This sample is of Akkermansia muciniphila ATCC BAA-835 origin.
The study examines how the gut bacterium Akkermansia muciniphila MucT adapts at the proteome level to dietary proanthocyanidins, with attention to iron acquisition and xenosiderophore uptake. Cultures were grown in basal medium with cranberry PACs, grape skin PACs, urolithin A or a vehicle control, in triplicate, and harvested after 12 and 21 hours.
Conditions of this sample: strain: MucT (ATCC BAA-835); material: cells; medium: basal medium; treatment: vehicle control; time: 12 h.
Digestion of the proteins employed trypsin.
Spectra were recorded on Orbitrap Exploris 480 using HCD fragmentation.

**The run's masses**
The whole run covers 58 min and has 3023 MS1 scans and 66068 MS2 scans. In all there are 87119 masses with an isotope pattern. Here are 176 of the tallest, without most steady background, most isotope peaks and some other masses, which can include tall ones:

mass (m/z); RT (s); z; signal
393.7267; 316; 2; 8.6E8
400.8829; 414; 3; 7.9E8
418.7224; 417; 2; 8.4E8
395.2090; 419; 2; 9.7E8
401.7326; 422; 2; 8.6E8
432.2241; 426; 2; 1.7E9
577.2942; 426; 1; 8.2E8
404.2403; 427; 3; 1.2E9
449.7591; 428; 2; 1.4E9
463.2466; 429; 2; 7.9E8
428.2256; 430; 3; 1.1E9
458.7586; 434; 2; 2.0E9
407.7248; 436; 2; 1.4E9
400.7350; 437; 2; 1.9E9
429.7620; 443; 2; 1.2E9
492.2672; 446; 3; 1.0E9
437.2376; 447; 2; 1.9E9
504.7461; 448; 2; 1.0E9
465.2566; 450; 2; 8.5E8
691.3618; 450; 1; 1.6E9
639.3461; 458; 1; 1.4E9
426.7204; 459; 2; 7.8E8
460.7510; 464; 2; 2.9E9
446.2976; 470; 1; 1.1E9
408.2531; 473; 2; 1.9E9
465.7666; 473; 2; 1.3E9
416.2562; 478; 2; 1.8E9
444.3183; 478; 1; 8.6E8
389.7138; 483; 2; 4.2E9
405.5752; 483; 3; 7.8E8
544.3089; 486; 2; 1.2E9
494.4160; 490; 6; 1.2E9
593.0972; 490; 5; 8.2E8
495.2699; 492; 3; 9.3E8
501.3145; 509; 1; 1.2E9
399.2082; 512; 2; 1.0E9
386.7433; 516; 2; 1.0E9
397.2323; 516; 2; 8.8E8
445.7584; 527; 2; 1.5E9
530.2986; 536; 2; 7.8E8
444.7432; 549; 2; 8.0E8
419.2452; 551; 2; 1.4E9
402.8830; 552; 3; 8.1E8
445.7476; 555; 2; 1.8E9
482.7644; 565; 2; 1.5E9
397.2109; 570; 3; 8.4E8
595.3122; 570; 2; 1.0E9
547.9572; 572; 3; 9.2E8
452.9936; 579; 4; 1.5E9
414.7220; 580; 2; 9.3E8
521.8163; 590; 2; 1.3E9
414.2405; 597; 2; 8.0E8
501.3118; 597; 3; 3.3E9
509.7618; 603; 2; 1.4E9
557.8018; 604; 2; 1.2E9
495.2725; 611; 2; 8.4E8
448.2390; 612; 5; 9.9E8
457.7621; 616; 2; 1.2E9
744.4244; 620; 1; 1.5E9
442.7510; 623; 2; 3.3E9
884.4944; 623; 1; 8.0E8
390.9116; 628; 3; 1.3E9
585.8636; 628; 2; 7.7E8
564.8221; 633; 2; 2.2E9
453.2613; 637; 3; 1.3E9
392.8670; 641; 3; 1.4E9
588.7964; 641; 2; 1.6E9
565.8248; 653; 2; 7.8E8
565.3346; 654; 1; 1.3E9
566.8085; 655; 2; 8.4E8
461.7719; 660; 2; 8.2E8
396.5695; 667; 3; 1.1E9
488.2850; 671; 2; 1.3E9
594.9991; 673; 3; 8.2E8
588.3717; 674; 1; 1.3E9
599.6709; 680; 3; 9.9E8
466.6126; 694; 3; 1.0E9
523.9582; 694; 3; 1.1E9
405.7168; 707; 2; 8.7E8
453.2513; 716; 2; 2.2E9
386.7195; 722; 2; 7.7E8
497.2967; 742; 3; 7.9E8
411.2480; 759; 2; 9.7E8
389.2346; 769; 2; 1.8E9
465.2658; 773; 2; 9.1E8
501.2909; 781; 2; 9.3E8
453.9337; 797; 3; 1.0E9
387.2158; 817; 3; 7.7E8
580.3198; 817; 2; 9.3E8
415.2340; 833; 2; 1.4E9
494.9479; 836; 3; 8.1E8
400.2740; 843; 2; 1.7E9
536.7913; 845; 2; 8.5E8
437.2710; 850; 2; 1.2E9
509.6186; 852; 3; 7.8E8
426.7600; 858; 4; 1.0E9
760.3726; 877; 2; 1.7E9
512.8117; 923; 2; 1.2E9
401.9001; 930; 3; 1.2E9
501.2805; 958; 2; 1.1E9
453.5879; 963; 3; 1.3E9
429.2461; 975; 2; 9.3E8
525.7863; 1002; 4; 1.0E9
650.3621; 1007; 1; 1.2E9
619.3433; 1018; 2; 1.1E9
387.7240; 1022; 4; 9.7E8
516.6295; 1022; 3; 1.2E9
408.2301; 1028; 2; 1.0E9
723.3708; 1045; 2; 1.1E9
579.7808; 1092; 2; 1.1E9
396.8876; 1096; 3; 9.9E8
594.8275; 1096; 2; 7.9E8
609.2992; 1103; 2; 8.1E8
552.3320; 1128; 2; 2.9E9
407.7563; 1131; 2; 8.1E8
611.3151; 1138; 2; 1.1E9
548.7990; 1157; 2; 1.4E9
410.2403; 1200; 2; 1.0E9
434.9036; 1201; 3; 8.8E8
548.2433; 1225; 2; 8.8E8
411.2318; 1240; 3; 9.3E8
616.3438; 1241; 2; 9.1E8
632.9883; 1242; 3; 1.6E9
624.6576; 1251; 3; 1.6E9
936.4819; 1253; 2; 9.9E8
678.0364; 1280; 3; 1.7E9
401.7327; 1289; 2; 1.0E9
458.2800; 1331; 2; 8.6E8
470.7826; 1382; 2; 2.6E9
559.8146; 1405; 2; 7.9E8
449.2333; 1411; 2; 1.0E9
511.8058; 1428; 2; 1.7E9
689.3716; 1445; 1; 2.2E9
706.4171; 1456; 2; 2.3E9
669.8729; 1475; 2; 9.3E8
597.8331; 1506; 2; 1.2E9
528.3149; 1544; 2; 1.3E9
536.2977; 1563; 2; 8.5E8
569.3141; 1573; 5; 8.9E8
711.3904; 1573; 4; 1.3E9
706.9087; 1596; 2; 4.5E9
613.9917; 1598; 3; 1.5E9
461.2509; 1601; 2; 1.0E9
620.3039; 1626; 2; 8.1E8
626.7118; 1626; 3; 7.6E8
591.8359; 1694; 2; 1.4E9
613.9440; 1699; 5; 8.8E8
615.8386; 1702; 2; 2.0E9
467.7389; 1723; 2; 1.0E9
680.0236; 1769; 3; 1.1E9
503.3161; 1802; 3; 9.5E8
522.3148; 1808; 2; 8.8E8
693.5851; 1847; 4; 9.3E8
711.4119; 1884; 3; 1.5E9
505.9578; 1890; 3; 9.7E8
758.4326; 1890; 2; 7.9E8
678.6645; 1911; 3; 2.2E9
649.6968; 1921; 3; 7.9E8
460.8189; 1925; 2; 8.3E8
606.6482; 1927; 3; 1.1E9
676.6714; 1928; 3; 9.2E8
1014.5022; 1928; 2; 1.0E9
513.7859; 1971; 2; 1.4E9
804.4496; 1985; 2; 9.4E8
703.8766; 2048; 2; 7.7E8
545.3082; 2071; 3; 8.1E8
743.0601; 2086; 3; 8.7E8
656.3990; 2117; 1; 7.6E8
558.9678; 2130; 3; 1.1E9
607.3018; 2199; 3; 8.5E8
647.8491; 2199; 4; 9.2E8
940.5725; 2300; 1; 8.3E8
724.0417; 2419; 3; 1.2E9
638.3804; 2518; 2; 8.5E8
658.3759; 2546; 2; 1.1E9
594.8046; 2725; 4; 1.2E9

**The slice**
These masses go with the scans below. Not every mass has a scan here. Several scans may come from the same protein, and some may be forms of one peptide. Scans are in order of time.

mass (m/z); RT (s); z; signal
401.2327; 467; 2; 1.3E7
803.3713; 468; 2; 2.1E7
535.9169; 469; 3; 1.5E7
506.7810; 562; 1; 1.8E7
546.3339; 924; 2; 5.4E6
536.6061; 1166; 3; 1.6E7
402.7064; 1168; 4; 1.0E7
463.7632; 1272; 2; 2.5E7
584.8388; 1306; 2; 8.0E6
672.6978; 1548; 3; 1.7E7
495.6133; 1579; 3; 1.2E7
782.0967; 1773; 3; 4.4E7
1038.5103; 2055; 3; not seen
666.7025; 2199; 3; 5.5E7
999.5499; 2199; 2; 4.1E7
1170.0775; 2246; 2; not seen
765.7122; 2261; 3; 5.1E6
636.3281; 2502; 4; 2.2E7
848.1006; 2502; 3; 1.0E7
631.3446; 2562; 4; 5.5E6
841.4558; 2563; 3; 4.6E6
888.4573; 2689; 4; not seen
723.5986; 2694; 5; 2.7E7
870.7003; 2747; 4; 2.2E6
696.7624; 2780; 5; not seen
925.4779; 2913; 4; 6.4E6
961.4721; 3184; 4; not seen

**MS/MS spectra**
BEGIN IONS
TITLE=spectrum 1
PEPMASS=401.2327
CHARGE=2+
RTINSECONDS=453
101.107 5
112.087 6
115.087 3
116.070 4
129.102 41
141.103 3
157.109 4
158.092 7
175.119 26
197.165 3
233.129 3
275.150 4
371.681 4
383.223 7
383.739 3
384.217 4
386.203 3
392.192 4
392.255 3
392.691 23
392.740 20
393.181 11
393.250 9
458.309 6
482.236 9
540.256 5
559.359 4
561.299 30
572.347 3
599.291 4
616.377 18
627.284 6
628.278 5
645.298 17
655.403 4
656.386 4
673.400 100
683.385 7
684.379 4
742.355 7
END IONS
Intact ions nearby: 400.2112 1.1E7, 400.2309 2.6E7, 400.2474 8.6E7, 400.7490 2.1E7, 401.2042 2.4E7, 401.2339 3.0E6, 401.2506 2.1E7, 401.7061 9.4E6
Suggested sequence: no peptide assigned

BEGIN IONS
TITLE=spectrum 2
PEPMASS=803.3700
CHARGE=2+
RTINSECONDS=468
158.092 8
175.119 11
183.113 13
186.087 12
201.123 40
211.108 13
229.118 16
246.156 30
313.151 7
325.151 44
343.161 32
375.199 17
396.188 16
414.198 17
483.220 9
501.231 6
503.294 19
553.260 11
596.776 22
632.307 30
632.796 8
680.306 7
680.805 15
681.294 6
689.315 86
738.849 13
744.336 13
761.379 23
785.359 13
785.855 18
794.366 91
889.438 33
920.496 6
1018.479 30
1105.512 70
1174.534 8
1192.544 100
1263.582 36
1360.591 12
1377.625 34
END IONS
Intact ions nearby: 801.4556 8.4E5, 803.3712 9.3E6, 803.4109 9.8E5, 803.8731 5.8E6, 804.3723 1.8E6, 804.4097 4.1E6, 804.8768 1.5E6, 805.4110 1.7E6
Suggested sequence: EVNASSEQEEKEAR (prob. 99%)
Protein: Ankyrin (Amuc_1063, B2UR04)
Annotated peaks:
ion	m/z
y1-NH3	158.09
y1	175.12
internal NA	186.09
a2	201.12
b2-H2O	211.11
b2	229.12
y2	246.16
b3-H2O	325.15
b3	343.16
y3	375.20
b4-H2O	396.19
b4	414.20
b5-H2O	483.22
b5	501.23
y4	503.29
y9++	553.26
y10++	596.78
y12-H2O++	680.31
y12++	689.32
y13++	738.85
y6	761.38
precursor-H2O++	794.37
y7	889.44
y8	1018.48
y9	1105.51
y10-H2O	1174.53
y10	1192.54
y11	1263.58
b12	1360.59
y12	1377.63

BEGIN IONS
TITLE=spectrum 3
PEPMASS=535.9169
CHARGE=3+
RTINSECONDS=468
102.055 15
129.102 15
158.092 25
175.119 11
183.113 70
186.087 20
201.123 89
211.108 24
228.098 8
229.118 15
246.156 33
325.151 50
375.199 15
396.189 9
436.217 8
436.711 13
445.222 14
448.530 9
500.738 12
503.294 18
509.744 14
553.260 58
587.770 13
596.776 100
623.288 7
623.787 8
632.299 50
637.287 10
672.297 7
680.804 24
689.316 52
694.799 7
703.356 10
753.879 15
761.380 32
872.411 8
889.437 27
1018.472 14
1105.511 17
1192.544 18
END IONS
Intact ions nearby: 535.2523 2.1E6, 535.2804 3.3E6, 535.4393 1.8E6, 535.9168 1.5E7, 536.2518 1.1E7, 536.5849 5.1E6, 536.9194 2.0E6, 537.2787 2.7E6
Same neutral mass as scan 2, in a different charge state and at about the same time. The peaks in common include that scan's y6, y7, y8, y9, y9++, y10, y10++ and y12++.
Suggested sequence: EVNASSEQEEKEAR (prob. 99%)
Protein: Ankyrin (Amuc_1063, B2UR04)
Annotated peaks:
ion	m/z
a1	102.06
y1-NH3	158.09
y1	175.12
internal NA	186.09
a2	201.12
b2-H2O	211.11
b2	229.12
y2	246.16
b3-H2O	325.15
y3	375.20
b4-H2O	396.19
y7-H2O++	436.22
y7-NH3++	436.71
y7++	445.22
y8-H2O++	500.74
y4	503.29
y8++	509.74
y9++	553.26
y10-H2O++	587.77
y10++	596.78
y11-H2O++	623.29
y11-H2O++ iso1	623.79
y11++	632.30
y12++	689.32
y6	761.38
y7-NH3	872.41
y7	889.44
y8	1018.47
y9	1105.51
y10	1192.54

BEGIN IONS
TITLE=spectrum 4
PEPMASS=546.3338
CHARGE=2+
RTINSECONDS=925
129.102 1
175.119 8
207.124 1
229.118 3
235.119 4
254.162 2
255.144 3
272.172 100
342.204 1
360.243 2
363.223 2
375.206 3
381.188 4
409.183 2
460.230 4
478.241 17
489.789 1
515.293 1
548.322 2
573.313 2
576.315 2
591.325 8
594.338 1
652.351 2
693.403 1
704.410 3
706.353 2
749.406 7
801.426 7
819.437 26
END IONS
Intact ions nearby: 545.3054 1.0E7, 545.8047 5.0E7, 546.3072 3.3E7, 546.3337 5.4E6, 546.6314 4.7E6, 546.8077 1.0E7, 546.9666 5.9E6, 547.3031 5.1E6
Suggested sequence: LATLVKQYR (prob. 90%)
Protein: Metallophosphoesterase (Amuc_0922, B2UQL9)
Annotated peaks:
ion	m/z
y1	175.12
y8++	489.79
y4	594.34
y5	693.40

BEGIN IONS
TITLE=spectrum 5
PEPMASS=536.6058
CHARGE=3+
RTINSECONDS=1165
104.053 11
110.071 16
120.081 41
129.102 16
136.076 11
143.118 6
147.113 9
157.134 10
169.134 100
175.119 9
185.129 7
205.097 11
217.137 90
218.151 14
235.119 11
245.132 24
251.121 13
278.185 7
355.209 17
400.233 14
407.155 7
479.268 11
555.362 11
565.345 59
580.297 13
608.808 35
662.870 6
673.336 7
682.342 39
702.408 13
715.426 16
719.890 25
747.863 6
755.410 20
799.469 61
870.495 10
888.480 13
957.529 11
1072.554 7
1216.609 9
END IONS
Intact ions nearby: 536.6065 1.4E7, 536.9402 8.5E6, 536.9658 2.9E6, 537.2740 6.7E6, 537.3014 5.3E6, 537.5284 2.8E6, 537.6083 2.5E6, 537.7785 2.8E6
Suggested sequence: LMFGSDSAPHPIHAK (prob. 99%)
Protein: Dihydroorotase (pyrC, B2UP66)
Annotated peaks:
ion	m/z
imm. M	104.05
imm. H	110.07
imm. F	120.08
y1-H2O	129.10
y1	147.11
internal FG	205.10
a2	217.14
y2	218.15
internal PH	235.12
b2	245.13
y3	355.21
y7++	400.23
internal FGSD	407.16
y9++	479.27
y5	565.35
y11++	580.30
y12++	608.81
y13-H2O++	673.34
y13++	682.34
y6	702.41
y14++	747.86
y8	870.50
y9	957.53
y10	1072.55
y12	1216.61

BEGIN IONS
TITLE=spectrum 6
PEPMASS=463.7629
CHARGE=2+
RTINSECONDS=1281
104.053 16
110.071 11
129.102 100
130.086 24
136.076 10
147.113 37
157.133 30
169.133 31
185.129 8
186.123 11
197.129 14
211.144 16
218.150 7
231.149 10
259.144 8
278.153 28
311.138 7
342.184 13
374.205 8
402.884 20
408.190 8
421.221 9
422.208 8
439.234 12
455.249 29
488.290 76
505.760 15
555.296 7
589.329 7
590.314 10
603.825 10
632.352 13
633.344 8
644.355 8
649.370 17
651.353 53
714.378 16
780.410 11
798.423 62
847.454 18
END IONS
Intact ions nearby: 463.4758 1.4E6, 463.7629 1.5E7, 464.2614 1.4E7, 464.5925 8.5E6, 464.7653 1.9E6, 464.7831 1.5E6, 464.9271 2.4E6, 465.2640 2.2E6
Suggested sequence: KFYPLMK (prob. 99%)
Protein: 4-hydroxy-tetrahydrodipicolinate synthase (dapA, B2UMF2)
Annotated peaks:
ion	m/z
imm. M	104.05
y1-H2O	129.10
y1-NH3	130.09
imm. Y	136.08
y1	147.11
internal PL	211.14
b2-NH3	259.14
y2	278.15
internal FY	311.14
internal PLM	342.18
internal YPL	374.21
internal FYP	408.19
b3-H2O	421.22
b3-NH3	422.21
b3	439.23
precursor-NH3++	455.25
y4	488.29
b5	649.37
y5	651.35
b6	780.41
y6	798.42

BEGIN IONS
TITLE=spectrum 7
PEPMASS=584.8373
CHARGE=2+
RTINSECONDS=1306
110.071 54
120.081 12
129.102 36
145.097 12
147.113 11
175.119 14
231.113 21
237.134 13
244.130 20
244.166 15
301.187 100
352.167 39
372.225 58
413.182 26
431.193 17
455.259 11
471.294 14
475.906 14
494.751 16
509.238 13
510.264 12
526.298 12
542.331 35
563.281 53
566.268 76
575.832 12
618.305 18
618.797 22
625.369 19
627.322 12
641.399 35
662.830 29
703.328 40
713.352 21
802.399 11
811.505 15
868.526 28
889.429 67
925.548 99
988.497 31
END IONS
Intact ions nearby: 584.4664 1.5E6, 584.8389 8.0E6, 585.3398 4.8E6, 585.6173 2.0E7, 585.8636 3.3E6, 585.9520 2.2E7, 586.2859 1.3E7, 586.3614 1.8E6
Suggested sequence: SGVGGGLVAVAPGK (prob. 99%)
Protein: Glutaminase (glsA, B2UL96)
Annotated peaks:
ion	m/z
y1-H2O	129.10
y1	147.11
b3	244.13
y3	301.19
y4	372.23
y5	471.29
b7-H2O	510.26
y6	542.33
precursor-H2O++	575.83
y7	641.40
y9	811.51
y10	868.53
y11	925.55

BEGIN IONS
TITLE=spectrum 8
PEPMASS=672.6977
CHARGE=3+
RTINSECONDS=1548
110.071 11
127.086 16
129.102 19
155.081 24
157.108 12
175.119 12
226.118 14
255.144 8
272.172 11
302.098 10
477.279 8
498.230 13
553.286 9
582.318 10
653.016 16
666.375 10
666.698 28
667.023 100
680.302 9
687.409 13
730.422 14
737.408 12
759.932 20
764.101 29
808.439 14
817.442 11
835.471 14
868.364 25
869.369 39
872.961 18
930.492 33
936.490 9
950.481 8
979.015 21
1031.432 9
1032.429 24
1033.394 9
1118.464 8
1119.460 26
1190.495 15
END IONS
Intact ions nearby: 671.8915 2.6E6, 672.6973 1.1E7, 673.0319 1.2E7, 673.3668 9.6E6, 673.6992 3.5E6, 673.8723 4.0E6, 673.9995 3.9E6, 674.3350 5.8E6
Suggested sequence: RPEDREALLQAALSGHPR (prob. 99%)
Protein: Dihydroorotase (pyrC, B2UP66)
Annotated peaks:
ion	m/z
imm. H	110.07
y1-H2O	157.11
y1	175.12
y2-NH3	255.14
y2	272.17
b4	498.23
y5	553.29
y6	666.38
precursor-H2O+++	666.70
precursor-NH3+++	667.02
y7	737.41
y14++	759.93
y8	808.44
y15++	817.44
b16++	872.96
y17++	930.49
y9	936.49
b8-NH3	950.48

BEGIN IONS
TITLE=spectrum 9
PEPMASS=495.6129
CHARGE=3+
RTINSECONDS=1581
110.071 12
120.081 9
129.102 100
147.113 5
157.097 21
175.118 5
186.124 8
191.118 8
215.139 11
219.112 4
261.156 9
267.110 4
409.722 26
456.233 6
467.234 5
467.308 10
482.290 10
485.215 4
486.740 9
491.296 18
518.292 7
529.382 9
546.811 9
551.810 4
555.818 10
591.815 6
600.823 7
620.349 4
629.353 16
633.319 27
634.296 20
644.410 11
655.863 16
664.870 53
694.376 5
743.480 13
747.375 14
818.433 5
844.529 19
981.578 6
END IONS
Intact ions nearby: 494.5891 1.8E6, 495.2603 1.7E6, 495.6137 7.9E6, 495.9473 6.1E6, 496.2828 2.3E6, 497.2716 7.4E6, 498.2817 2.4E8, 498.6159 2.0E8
Suggested sequence: GVAFEHTVDLLRK (prob. 99%)
Protein: Ankyrin (Amuc_1063, B2UR04)
Annotated peaks:
ion	m/z
imm. H	110.07
imm. F	120.08
a2	129.10
y1	147.11
b2	157.10
internal AF-CO	191.12
internal AF	219.11
internal EH	267.11
y8-H2O++	482.29
internal AFEH	485.22
y8++	491.30
y4	529.38
y9-H2O++	546.81
y9++	555.82
b11++	591.82
y10-H2O++	620.35
y10++	629.35
y5	644.41
y11-H2O++	655.86
y11++	664.87
y6	743.48
y7	844.53
y8	981.58

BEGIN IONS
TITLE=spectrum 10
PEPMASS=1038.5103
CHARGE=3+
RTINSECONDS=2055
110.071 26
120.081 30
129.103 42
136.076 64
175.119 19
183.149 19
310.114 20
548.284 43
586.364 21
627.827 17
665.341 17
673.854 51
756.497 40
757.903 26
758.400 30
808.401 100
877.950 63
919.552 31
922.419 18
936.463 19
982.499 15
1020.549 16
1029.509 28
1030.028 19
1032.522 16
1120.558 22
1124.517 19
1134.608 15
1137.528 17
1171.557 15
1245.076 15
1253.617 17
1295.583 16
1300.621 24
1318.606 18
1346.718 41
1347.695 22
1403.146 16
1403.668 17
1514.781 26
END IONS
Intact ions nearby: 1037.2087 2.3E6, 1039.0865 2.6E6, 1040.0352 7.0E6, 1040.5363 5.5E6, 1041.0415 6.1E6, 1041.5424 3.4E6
Suggested sequence: AKYPHVLLVDSGDYFIGNPYVDDCEKR (prob. 45%); alternatively none of these (prob. 55%)
Protein: Metallophosphoesterase (Amuc_0922, B2UQL9), if the peptide is right
Annotated peaks:
ion	m/z
imm. H	110.07
imm. F	120.08
imm. Y	136.08
y1	175.12
precursor-H2O+++	1032.52
y9	1124.52
y11	1295.58
y23-H2O++	1318.61

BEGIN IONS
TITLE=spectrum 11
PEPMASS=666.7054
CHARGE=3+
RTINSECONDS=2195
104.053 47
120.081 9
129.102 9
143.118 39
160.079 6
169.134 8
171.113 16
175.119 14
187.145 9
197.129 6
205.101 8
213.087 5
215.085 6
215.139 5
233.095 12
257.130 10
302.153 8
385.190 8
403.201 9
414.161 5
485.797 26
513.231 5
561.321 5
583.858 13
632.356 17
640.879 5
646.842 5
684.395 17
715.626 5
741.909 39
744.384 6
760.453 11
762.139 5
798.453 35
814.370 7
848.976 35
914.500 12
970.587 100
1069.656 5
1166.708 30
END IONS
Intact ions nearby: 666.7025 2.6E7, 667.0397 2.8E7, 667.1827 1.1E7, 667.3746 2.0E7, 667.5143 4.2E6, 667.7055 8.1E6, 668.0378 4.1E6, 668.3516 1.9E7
Suggested sequence: GLMTLDSNPVPIKAALAMR (prob. 99%)
Protein: 4-hydroxy-tetrahydrodipicolinate synthase (dapA, B2UMF2)
Annotated peaks:
ion	m/z
imm. M	104.05
a2	143.12
internal PV-CO	169.13
b2	171.11
y1	175.12
internal TL-CO	187.15
internal PV	197.13
internal MT-CO	205.10
internal MT-H2O	215.09
internal TL	215.14
internal MT	233.10
b3	302.15
b4-H2O	385.19
b4	403.20
internal DSNP	414.16
y9++	485.80
y5	561.32
y11++	583.86
y6	632.36
y12++	640.88
y13++	684.40
y14++	741.91
y7	760.45
y15++	798.45
b8-H2O	814.37
y16++	848.98
y17++	914.50
y9	970.59
y10	1069.66
y11	1166.71

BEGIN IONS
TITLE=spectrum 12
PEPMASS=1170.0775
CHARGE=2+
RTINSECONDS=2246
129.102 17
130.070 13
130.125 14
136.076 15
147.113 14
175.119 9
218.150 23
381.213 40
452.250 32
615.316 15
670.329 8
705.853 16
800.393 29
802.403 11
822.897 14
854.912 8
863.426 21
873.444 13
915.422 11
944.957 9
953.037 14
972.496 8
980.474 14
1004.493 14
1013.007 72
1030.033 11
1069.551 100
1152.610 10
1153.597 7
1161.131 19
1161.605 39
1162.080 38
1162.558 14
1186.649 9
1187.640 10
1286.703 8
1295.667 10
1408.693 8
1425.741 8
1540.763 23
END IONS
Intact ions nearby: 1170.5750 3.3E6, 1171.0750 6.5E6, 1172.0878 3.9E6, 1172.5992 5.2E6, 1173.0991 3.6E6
Suggested sequence: SNIPSNEQIRTALDNAYAYAK (prob. 90%)
Protein: a variant or close relative of Glutaminase (glsA, B2UL96)
Annotated peaks:
ion	m/z
y1-H2O	129.10
imm. Y	136.08
y1	147.11
y2	218.15
y3	381.21
y4	452.25
y5	615.32
y12-NH3++	670.33
y7	800.39
y8	915.42
y18-NH3++	1004.49
y18++	1013.01
y19++	1069.55
Another precursor seems to contribute: EAFSPHGLTLVTLVAPNTSVER (2+), giving y1 175.12, y7 802.40, y8 873.44, b11 1152.61, y11 1186.65

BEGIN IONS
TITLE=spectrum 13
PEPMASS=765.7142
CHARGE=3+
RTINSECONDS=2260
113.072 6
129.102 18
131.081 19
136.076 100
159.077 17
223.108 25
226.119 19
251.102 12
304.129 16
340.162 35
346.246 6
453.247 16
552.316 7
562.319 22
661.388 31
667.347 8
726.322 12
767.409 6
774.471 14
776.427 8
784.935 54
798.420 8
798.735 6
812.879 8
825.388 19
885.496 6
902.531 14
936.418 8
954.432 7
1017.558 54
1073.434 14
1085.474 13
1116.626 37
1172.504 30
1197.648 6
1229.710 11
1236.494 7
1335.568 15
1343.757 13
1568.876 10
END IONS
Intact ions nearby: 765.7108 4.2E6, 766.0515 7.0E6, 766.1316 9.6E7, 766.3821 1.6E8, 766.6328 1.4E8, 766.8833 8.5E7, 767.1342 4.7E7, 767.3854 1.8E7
Suggested sequence: GMKEFEQTLKEGEELAAAEGK (prob. 25%); alternatively EEDWDAVLDTNLKSAFNTVK (prob. 5%); alternatively none of these (prob. 70%)
Protein: Ankyrin (Amuc_1063, B2UR04), if the peptide is right
Annotated peaks, assuming the first:
ion	m/z
y1-H2O	129.10
Another precursor seems to contribute: ASYSMEPSHFEQVPQNLVDQIVSEKAK (4+), giving b2 159.08, y3 346.25, y5 562.32, y6 661.39, y7 774.47, y8 902.53, y9 1017.56, y10 1116.63, y11 1229.71, y12 1343.76

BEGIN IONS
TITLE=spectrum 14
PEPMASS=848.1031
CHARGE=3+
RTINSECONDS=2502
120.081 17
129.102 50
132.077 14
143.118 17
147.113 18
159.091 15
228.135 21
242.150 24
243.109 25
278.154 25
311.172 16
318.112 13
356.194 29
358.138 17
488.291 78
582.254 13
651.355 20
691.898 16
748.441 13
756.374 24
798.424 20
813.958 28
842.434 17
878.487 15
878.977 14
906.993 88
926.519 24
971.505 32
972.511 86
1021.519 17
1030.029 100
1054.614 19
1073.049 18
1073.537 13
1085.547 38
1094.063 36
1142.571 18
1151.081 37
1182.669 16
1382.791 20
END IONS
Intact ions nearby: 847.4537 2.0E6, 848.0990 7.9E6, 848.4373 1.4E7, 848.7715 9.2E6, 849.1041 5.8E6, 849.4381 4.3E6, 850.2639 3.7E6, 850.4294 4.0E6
Relative to scan 6, the neutral mass is about 1615.78 Da heavier. The peaks in common include that scan's y1, y2, y4, y5 and y6.
Suggested sequence: AGLNQDMGEMLSLQKKFYPLMK (prob. 99%)
Protein: 4-hydroxy-tetrahydrodipicolinate synthase (dapA, B2UMF2)
Annotated peaks:
ion	m/z
imm. F	120.08
y1-H2O	129.10
y1	147.11
internal LN	228.14
b3	242.15
internal NQ	243.11
y2	278.15
internal MGE	318.11
b4	356.19
internal NQD	358.14
y4	488.29
b6-NH3	582.25
y5	651.36
y11++	691.90
y12++	748.44
y6	798.42
y13++	813.96
precursor-NH3+++	842.43
y14++	878.49
y15++	906.99
y7	926.52
y16++	972.51
y17-NH3++	1021.52
y17++	1030.03
y8	1054.61
y18-NH3++	1085.55
y18++	1094.06
y19-NH3++	1142.57
y19++	1151.08
y9	1182.67
y11	1382.79

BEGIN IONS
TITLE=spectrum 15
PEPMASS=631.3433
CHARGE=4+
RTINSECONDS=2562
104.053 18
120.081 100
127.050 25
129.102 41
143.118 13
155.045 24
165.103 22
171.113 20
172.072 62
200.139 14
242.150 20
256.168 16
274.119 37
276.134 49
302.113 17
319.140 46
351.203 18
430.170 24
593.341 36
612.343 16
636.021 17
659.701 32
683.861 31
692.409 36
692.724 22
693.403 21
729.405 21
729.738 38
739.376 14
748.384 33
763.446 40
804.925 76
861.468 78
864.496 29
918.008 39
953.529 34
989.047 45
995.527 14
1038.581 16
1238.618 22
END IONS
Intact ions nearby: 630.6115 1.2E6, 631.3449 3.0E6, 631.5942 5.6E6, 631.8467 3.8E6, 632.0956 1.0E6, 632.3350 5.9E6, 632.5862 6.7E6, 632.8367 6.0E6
Suggested sequence: GNFQVAALLLEKGADMTAVNKFGK (prob. 99%)
Protein: Ankyrin (Amuc_1063, B2UR04)
Annotated peaks:
ion	m/z
imm. M	104.05
imm. F	120.08
y1-H2O	129.10
internal VA-CO	143.12
b2-NH3	155.05
internal VA	171.11
b2	172.07
internal VAA	242.15
internal AAL	256.17
internal FQ	276.13
b3-NH3	302.11
b3	319.14
y3	351.20
b4-NH3	430.17
y5	593.34
y17+++	612.34
y18+++	636.02
y19+++	659.70
y13++	683.86
y6	692.41
y20+++	692.72
y14-H2O++	739.38
y14++	748.38
y7	763.45
y15++	804.93
y16++	861.47
y8	864.50
y17++	918.01
y18++	953.53
y19++	989.05
y9	995.53
y20++	1038.58
y12	1238.62

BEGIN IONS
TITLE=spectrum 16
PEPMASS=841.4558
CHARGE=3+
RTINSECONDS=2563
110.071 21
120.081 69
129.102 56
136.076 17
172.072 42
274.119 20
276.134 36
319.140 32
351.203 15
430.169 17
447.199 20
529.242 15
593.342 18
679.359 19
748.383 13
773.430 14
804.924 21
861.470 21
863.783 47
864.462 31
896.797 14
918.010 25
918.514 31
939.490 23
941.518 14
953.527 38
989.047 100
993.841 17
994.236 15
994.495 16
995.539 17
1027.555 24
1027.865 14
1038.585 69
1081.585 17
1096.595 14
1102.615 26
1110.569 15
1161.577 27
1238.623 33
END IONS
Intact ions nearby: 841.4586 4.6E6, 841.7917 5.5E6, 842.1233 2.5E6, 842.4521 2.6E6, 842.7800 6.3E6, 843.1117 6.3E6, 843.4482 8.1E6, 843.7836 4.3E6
Same neutral mass as scan 15, at another charge and at about the same time. Recurring here: that scan's y12, y14++, y15++, y16++, y17++, y18++, y19++ and y20++.
Suggested sequence: GNFQVAALLLEKGADMTAVNKFGK (prob. 99%)
Protein: Ankyrin (Amuc_1063, B2UR04)
Annotated peaks:
ion	m/z
imm. F	120.08
y1-H2O	129.10
b2	172.07
internal FQ	276.13
b3	319.14
y3	351.20
b4-NH3	430.17
b4	447.20
b5-NH3	529.24
y5	593.34
y14++	748.38
y15++	804.92
y16++	861.47
y17++	918.01
y17++ iso1	918.51
y18++	953.53
y19++	989.05
y9	995.54
y20++	1038.59
y21++	1102.62
y10	1110.57
y12	1238.62

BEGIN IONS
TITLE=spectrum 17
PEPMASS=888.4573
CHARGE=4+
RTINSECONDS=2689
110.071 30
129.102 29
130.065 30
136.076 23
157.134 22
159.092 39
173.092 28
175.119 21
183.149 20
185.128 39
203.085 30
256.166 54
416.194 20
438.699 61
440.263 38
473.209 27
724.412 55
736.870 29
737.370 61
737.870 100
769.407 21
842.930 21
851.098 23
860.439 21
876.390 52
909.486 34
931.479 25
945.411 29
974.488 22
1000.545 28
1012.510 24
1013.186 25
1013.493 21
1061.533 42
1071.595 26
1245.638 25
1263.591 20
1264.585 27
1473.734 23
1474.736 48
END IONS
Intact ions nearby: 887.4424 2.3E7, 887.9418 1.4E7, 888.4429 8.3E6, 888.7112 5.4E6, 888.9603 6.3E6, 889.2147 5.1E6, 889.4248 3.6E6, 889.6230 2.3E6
Suggested sequence: LAALFDEHGALDRLQGFVSGHAC(pam)ALYGLNPPAR (prob. 35%); alternatively none of these (prob. 65%)
Protein: Dihydroorotase (pyrC, B2UP66), if the peptide is right
Annotated peaks:
ion	m/z
imm. H	110.07
imm. Y	136.08
a2	157.13
y1	175.12
b2	185.13
b3	256.17
y4	440.26
y7	724.41
b22+++	769.41
b24+++	851.10
y9	1000.55
y28+++	1012.51
y29+++	1061.53
y10	1071.60
y11	1245.64

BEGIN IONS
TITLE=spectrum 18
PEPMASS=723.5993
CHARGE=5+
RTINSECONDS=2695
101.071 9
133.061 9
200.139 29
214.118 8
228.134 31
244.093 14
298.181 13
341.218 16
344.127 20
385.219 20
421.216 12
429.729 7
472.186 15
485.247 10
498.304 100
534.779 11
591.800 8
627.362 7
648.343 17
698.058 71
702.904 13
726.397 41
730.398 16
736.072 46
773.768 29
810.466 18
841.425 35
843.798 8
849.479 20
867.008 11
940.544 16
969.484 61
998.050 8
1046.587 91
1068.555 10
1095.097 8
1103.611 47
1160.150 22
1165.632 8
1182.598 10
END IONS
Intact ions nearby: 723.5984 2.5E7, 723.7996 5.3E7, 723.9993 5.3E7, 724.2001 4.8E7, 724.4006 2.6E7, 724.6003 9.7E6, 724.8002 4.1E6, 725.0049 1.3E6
Suggested sequence: FYPLMKGLMTLDSNPVPIKAALAMRGDIQPGIR (prob. 60%); alternatively none of these (prob. 40%)
Protein: 4-hydroxy-tetrahydrodipicolinate synthase (dapA, B2UMF2), if the peptide is right
Annotated peaks:
ion	m/z
imm. Q	101.07
b10++	591.80
b11++	648.34
y14-NH3++	726.40
y22+++	773.77
y22++	1160.15
b10	1182.60

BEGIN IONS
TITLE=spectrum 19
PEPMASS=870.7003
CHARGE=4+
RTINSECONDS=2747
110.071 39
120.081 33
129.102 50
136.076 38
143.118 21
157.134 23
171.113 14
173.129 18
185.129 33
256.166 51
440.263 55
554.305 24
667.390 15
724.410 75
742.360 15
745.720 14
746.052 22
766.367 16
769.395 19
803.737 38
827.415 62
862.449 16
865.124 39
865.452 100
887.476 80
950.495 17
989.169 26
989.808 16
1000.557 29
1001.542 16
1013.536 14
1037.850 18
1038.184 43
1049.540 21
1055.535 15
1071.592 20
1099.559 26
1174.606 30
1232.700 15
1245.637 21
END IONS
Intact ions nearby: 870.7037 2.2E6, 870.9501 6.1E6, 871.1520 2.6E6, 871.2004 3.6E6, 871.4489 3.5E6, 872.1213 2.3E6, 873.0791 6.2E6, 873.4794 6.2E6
Suggested sequence: LAALFDEHGALDRLQGFVSGHACALYGLNPPAR (prob. 90%)
Protein: Dihydroorotase (pyrC, B2UP66)
Annotated peaks:
ion	m/z
imm. H	110.07
imm. F	120.08
imm. Y	136.08
internal GL-CO	143.12
a2	157.13
internal GL	171.11
b2	185.13
b3	256.17
y4	440.26
y5	554.31
y6	667.39
y7	724.41
b21+++	745.72
b21+++ iso1	746.05
b22+++	769.40
b23+++	803.74
b24+++	827.42
y8	887.48
y9	1000.56
y29+++	1037.85
y29+++ iso1	1038.18
b20++	1049.54
y10	1071.59
y11	1174.61
y12	1245.64

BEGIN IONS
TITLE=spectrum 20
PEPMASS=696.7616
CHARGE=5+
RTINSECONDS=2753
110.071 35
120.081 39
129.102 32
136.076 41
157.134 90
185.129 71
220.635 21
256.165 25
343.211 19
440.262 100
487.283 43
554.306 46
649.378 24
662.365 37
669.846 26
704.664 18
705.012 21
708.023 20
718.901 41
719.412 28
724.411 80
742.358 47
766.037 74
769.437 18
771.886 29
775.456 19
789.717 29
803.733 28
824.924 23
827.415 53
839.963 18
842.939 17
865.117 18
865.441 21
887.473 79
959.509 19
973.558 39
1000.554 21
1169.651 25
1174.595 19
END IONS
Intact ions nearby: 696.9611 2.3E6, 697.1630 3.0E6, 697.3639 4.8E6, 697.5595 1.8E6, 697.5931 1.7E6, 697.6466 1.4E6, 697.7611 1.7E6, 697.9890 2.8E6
Same neutral mass as scan 19, in a different charge state and at about the same time. Shared peaks include scan 19's b23+++, b24+++, y4, y5, y7, y8, y9 and y11.
Suggested sequence: LAALFDEHGALDRLQGFVSGHACALYGLNPPAR (prob. 90%)
Protein: Dihydroorotase (pyrC, B2UP66)
Annotated peaks:
ion	m/z
imm. H	110.07
imm. F	120.08
imm. Y	136.08
a2	157.13
b2	185.13
y4++	220.64
b3	256.17
y3	343.21
y4	440.26
y5	554.31
y7	724.41
b23+++	803.73
b24+++	827.42
y8	887.47
y9	1000.55
y11	1174.60
Another precursor seems to contribute: FIREHLYPIPGLLEEMGFSYDPQVGAFKAR (5+), giving y6 649.38, b7 959.51, y9 973.56, b9 1169.65

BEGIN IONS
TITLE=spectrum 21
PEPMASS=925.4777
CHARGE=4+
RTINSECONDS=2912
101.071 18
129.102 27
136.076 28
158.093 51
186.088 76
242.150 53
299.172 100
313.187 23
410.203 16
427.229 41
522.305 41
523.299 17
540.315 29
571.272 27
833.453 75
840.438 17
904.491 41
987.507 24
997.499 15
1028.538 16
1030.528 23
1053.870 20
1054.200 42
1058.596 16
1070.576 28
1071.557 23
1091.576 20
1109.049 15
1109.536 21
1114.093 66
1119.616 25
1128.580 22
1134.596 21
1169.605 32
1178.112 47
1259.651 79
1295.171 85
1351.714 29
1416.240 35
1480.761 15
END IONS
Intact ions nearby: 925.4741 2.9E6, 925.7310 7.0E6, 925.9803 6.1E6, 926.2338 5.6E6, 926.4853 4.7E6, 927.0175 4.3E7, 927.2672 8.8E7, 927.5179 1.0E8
Suggested sequence: NALQLAEEGALAYQSSFDLTKTEVSKAPVDSFIR (prob. 90%)
Protein: Ankyrin (Amuc_1063, B2UR04)
Annotated peaks:
ion	m/z
imm. Q	101.07
imm. Y	136.08
a2	158.09
b2	186.09
internal LQ	242.15
b3	299.17
internal ALQ	313.19
b4-NH3	410.20
b4	427.23
y4	522.31
b5	540.32
y7	833.45
y8	904.49
b10	997.50
y29+++	1053.87
y29+++ iso1	1054.20
y19++	1070.58
y30+++	1091.58
y20++	1114.09
y10	1119.62
y21-NH3++	1169.61
y21++	1178.11
y22++	1259.65
y23++	1295.17
y24++	1351.71

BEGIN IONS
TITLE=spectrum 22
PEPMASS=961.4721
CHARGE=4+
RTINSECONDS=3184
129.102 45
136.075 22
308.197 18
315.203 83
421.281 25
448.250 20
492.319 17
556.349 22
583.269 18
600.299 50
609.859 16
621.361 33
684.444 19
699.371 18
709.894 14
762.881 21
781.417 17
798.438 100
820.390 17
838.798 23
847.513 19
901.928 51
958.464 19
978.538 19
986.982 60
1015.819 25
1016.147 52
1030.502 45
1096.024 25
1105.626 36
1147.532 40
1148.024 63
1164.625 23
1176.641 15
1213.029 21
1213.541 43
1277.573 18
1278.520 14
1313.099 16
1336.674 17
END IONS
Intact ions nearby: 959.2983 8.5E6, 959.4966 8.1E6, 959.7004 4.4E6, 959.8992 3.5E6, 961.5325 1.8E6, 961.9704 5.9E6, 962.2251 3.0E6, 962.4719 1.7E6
Suggested sequence: VVKEENVPPILAEMCMSGLYDSTGDWMYKAGLPAK (prob. 99%)
Protein: Glutaminase (glsA, B2UL96)
Annotated peaks:
ion	m/z
y1-H2O	129.10
imm. Y	136.08
internal PPI	308.20
y3	315.20
internal PPIL	421.28
b8++	448.25
internal PPILA	492.32
y6	556.35
b11++	609.86
internal PPILAE	621.36
y7	684.44
b6	699.37
b13++	709.89
y14++	762.88
b7-NH3	781.42
b7	798.44
y15++	820.39
y8	847.51
y16++	901.93
y17++	958.46
y9	978.54
y18++	986.98
y28+++	1015.82
y28+++ iso1	1016.15
y19++	1030.50
y20++	1096.02
b10	1105.63
y21++	1147.53
y21++ iso1	1148.02
y10	1164.63
y22++	1213.03
y23++	1277.57
y24++	1313.10
y12	1336.67

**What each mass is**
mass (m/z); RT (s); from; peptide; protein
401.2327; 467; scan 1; not assigned; -
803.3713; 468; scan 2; EVNASSEQEEKEAR; Ankyrin (B2UR04)
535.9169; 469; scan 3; EVNASSEQEEKEAR; Ankyrin (B2UR04)
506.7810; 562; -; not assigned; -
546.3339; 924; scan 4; LATLVKQYR; Metallophosphoesterase (B2UQL9)
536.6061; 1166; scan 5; LMFGSDSAPHPIHAK; pyrC
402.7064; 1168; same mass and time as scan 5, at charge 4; LMFGSDSAPHPIHAK; pyrC
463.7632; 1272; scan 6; KFYPLMK; dapA
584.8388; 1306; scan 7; SGVGGGLVAVAPGK; glsA
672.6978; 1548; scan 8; RPEDREALLQAALSGHPR; pyrC
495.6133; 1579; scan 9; GVAFEHTVDLLRK; Ankyrin (B2UR04)
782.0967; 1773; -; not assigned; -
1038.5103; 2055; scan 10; AKYPHVLLVDSGDYFIGNPYVDDCEKR (only a guess); Metallophosphoesterase (B2UQL9), if the peptide is right
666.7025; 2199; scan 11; GLMTLDSNPVPIKAALAMR; dapA
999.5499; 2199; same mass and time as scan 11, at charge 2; GLMTLDSNPVPIKAALAMR; dapA
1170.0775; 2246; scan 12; SNIPSNEQIRTALDNAYAYAK; a variant or close relative of glsA
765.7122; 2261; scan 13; GMKEFEQTLKEGEELAAAEGK (only a guess); Ankyrin (B2UR04), if the peptide is right
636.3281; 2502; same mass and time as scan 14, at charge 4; AGLNQDMGEMLSLQKKFYPLMK; dapA
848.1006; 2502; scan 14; AGLNQDMGEMLSLQKKFYPLMK; dapA
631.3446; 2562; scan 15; GNFQVAALLLEKGADMTAVNKFGK; Ankyrin (B2UR04)
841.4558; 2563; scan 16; GNFQVAALLLEKGADMTAVNKFGK; Ankyrin (B2UR04)
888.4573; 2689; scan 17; LAALFDEHGALDRLQGFVSGHAC(pam)ALYGLNPPAR (only a guess); pyrC, if the peptide is right
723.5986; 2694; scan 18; FYPLMKGLMTLDSNPVPIKAALAMRGDIQPGIR (uncertain); dapA, if the peptide is right
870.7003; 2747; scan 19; LAALFDEHGALDRLQGFVSGHACALYGLNPPAR; pyrC
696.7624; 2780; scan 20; LAALFDEHGALDRLQGFVSGHACALYGLNPPAR; pyrC
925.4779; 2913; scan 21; NALQLAEEGALAYQSSFDLTKTEVSKAPVDSFIR; Ankyrin (B2UR04)
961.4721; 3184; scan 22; VVKEENVPPILAEMCMSGLYDSTGDWMYKAGLPAK; glsA

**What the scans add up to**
- Scans 2, 3, 9, 15, 16 and 21: 4 peptides of Ankyrin (Amuc_1063, B2UR04). These scans cover residues 54-67, 191-248 and 325-337 of its 341 residues. Scan 13 may belong here too.
- Scans 5, 8, 19 and 20: 3 peptides of Dihydroorotase (pyrC, B2UP66). These scans cover residues 214-246 and 265-297 of its 333 residues. Scan 17 may belong here too.
- Scans 6, 11 and 14: 3 peptides of 4-hydroxy-tetrahydrodipicolinate synthase (dapA, B2UMF2). These scans cover residues 221-261 of its 293 residues. Scan 18 may belong here too.
- Scans 7, 12 and 22: 3 peptides of Glutaminase (glsA, B2UL96) or of its close relatives.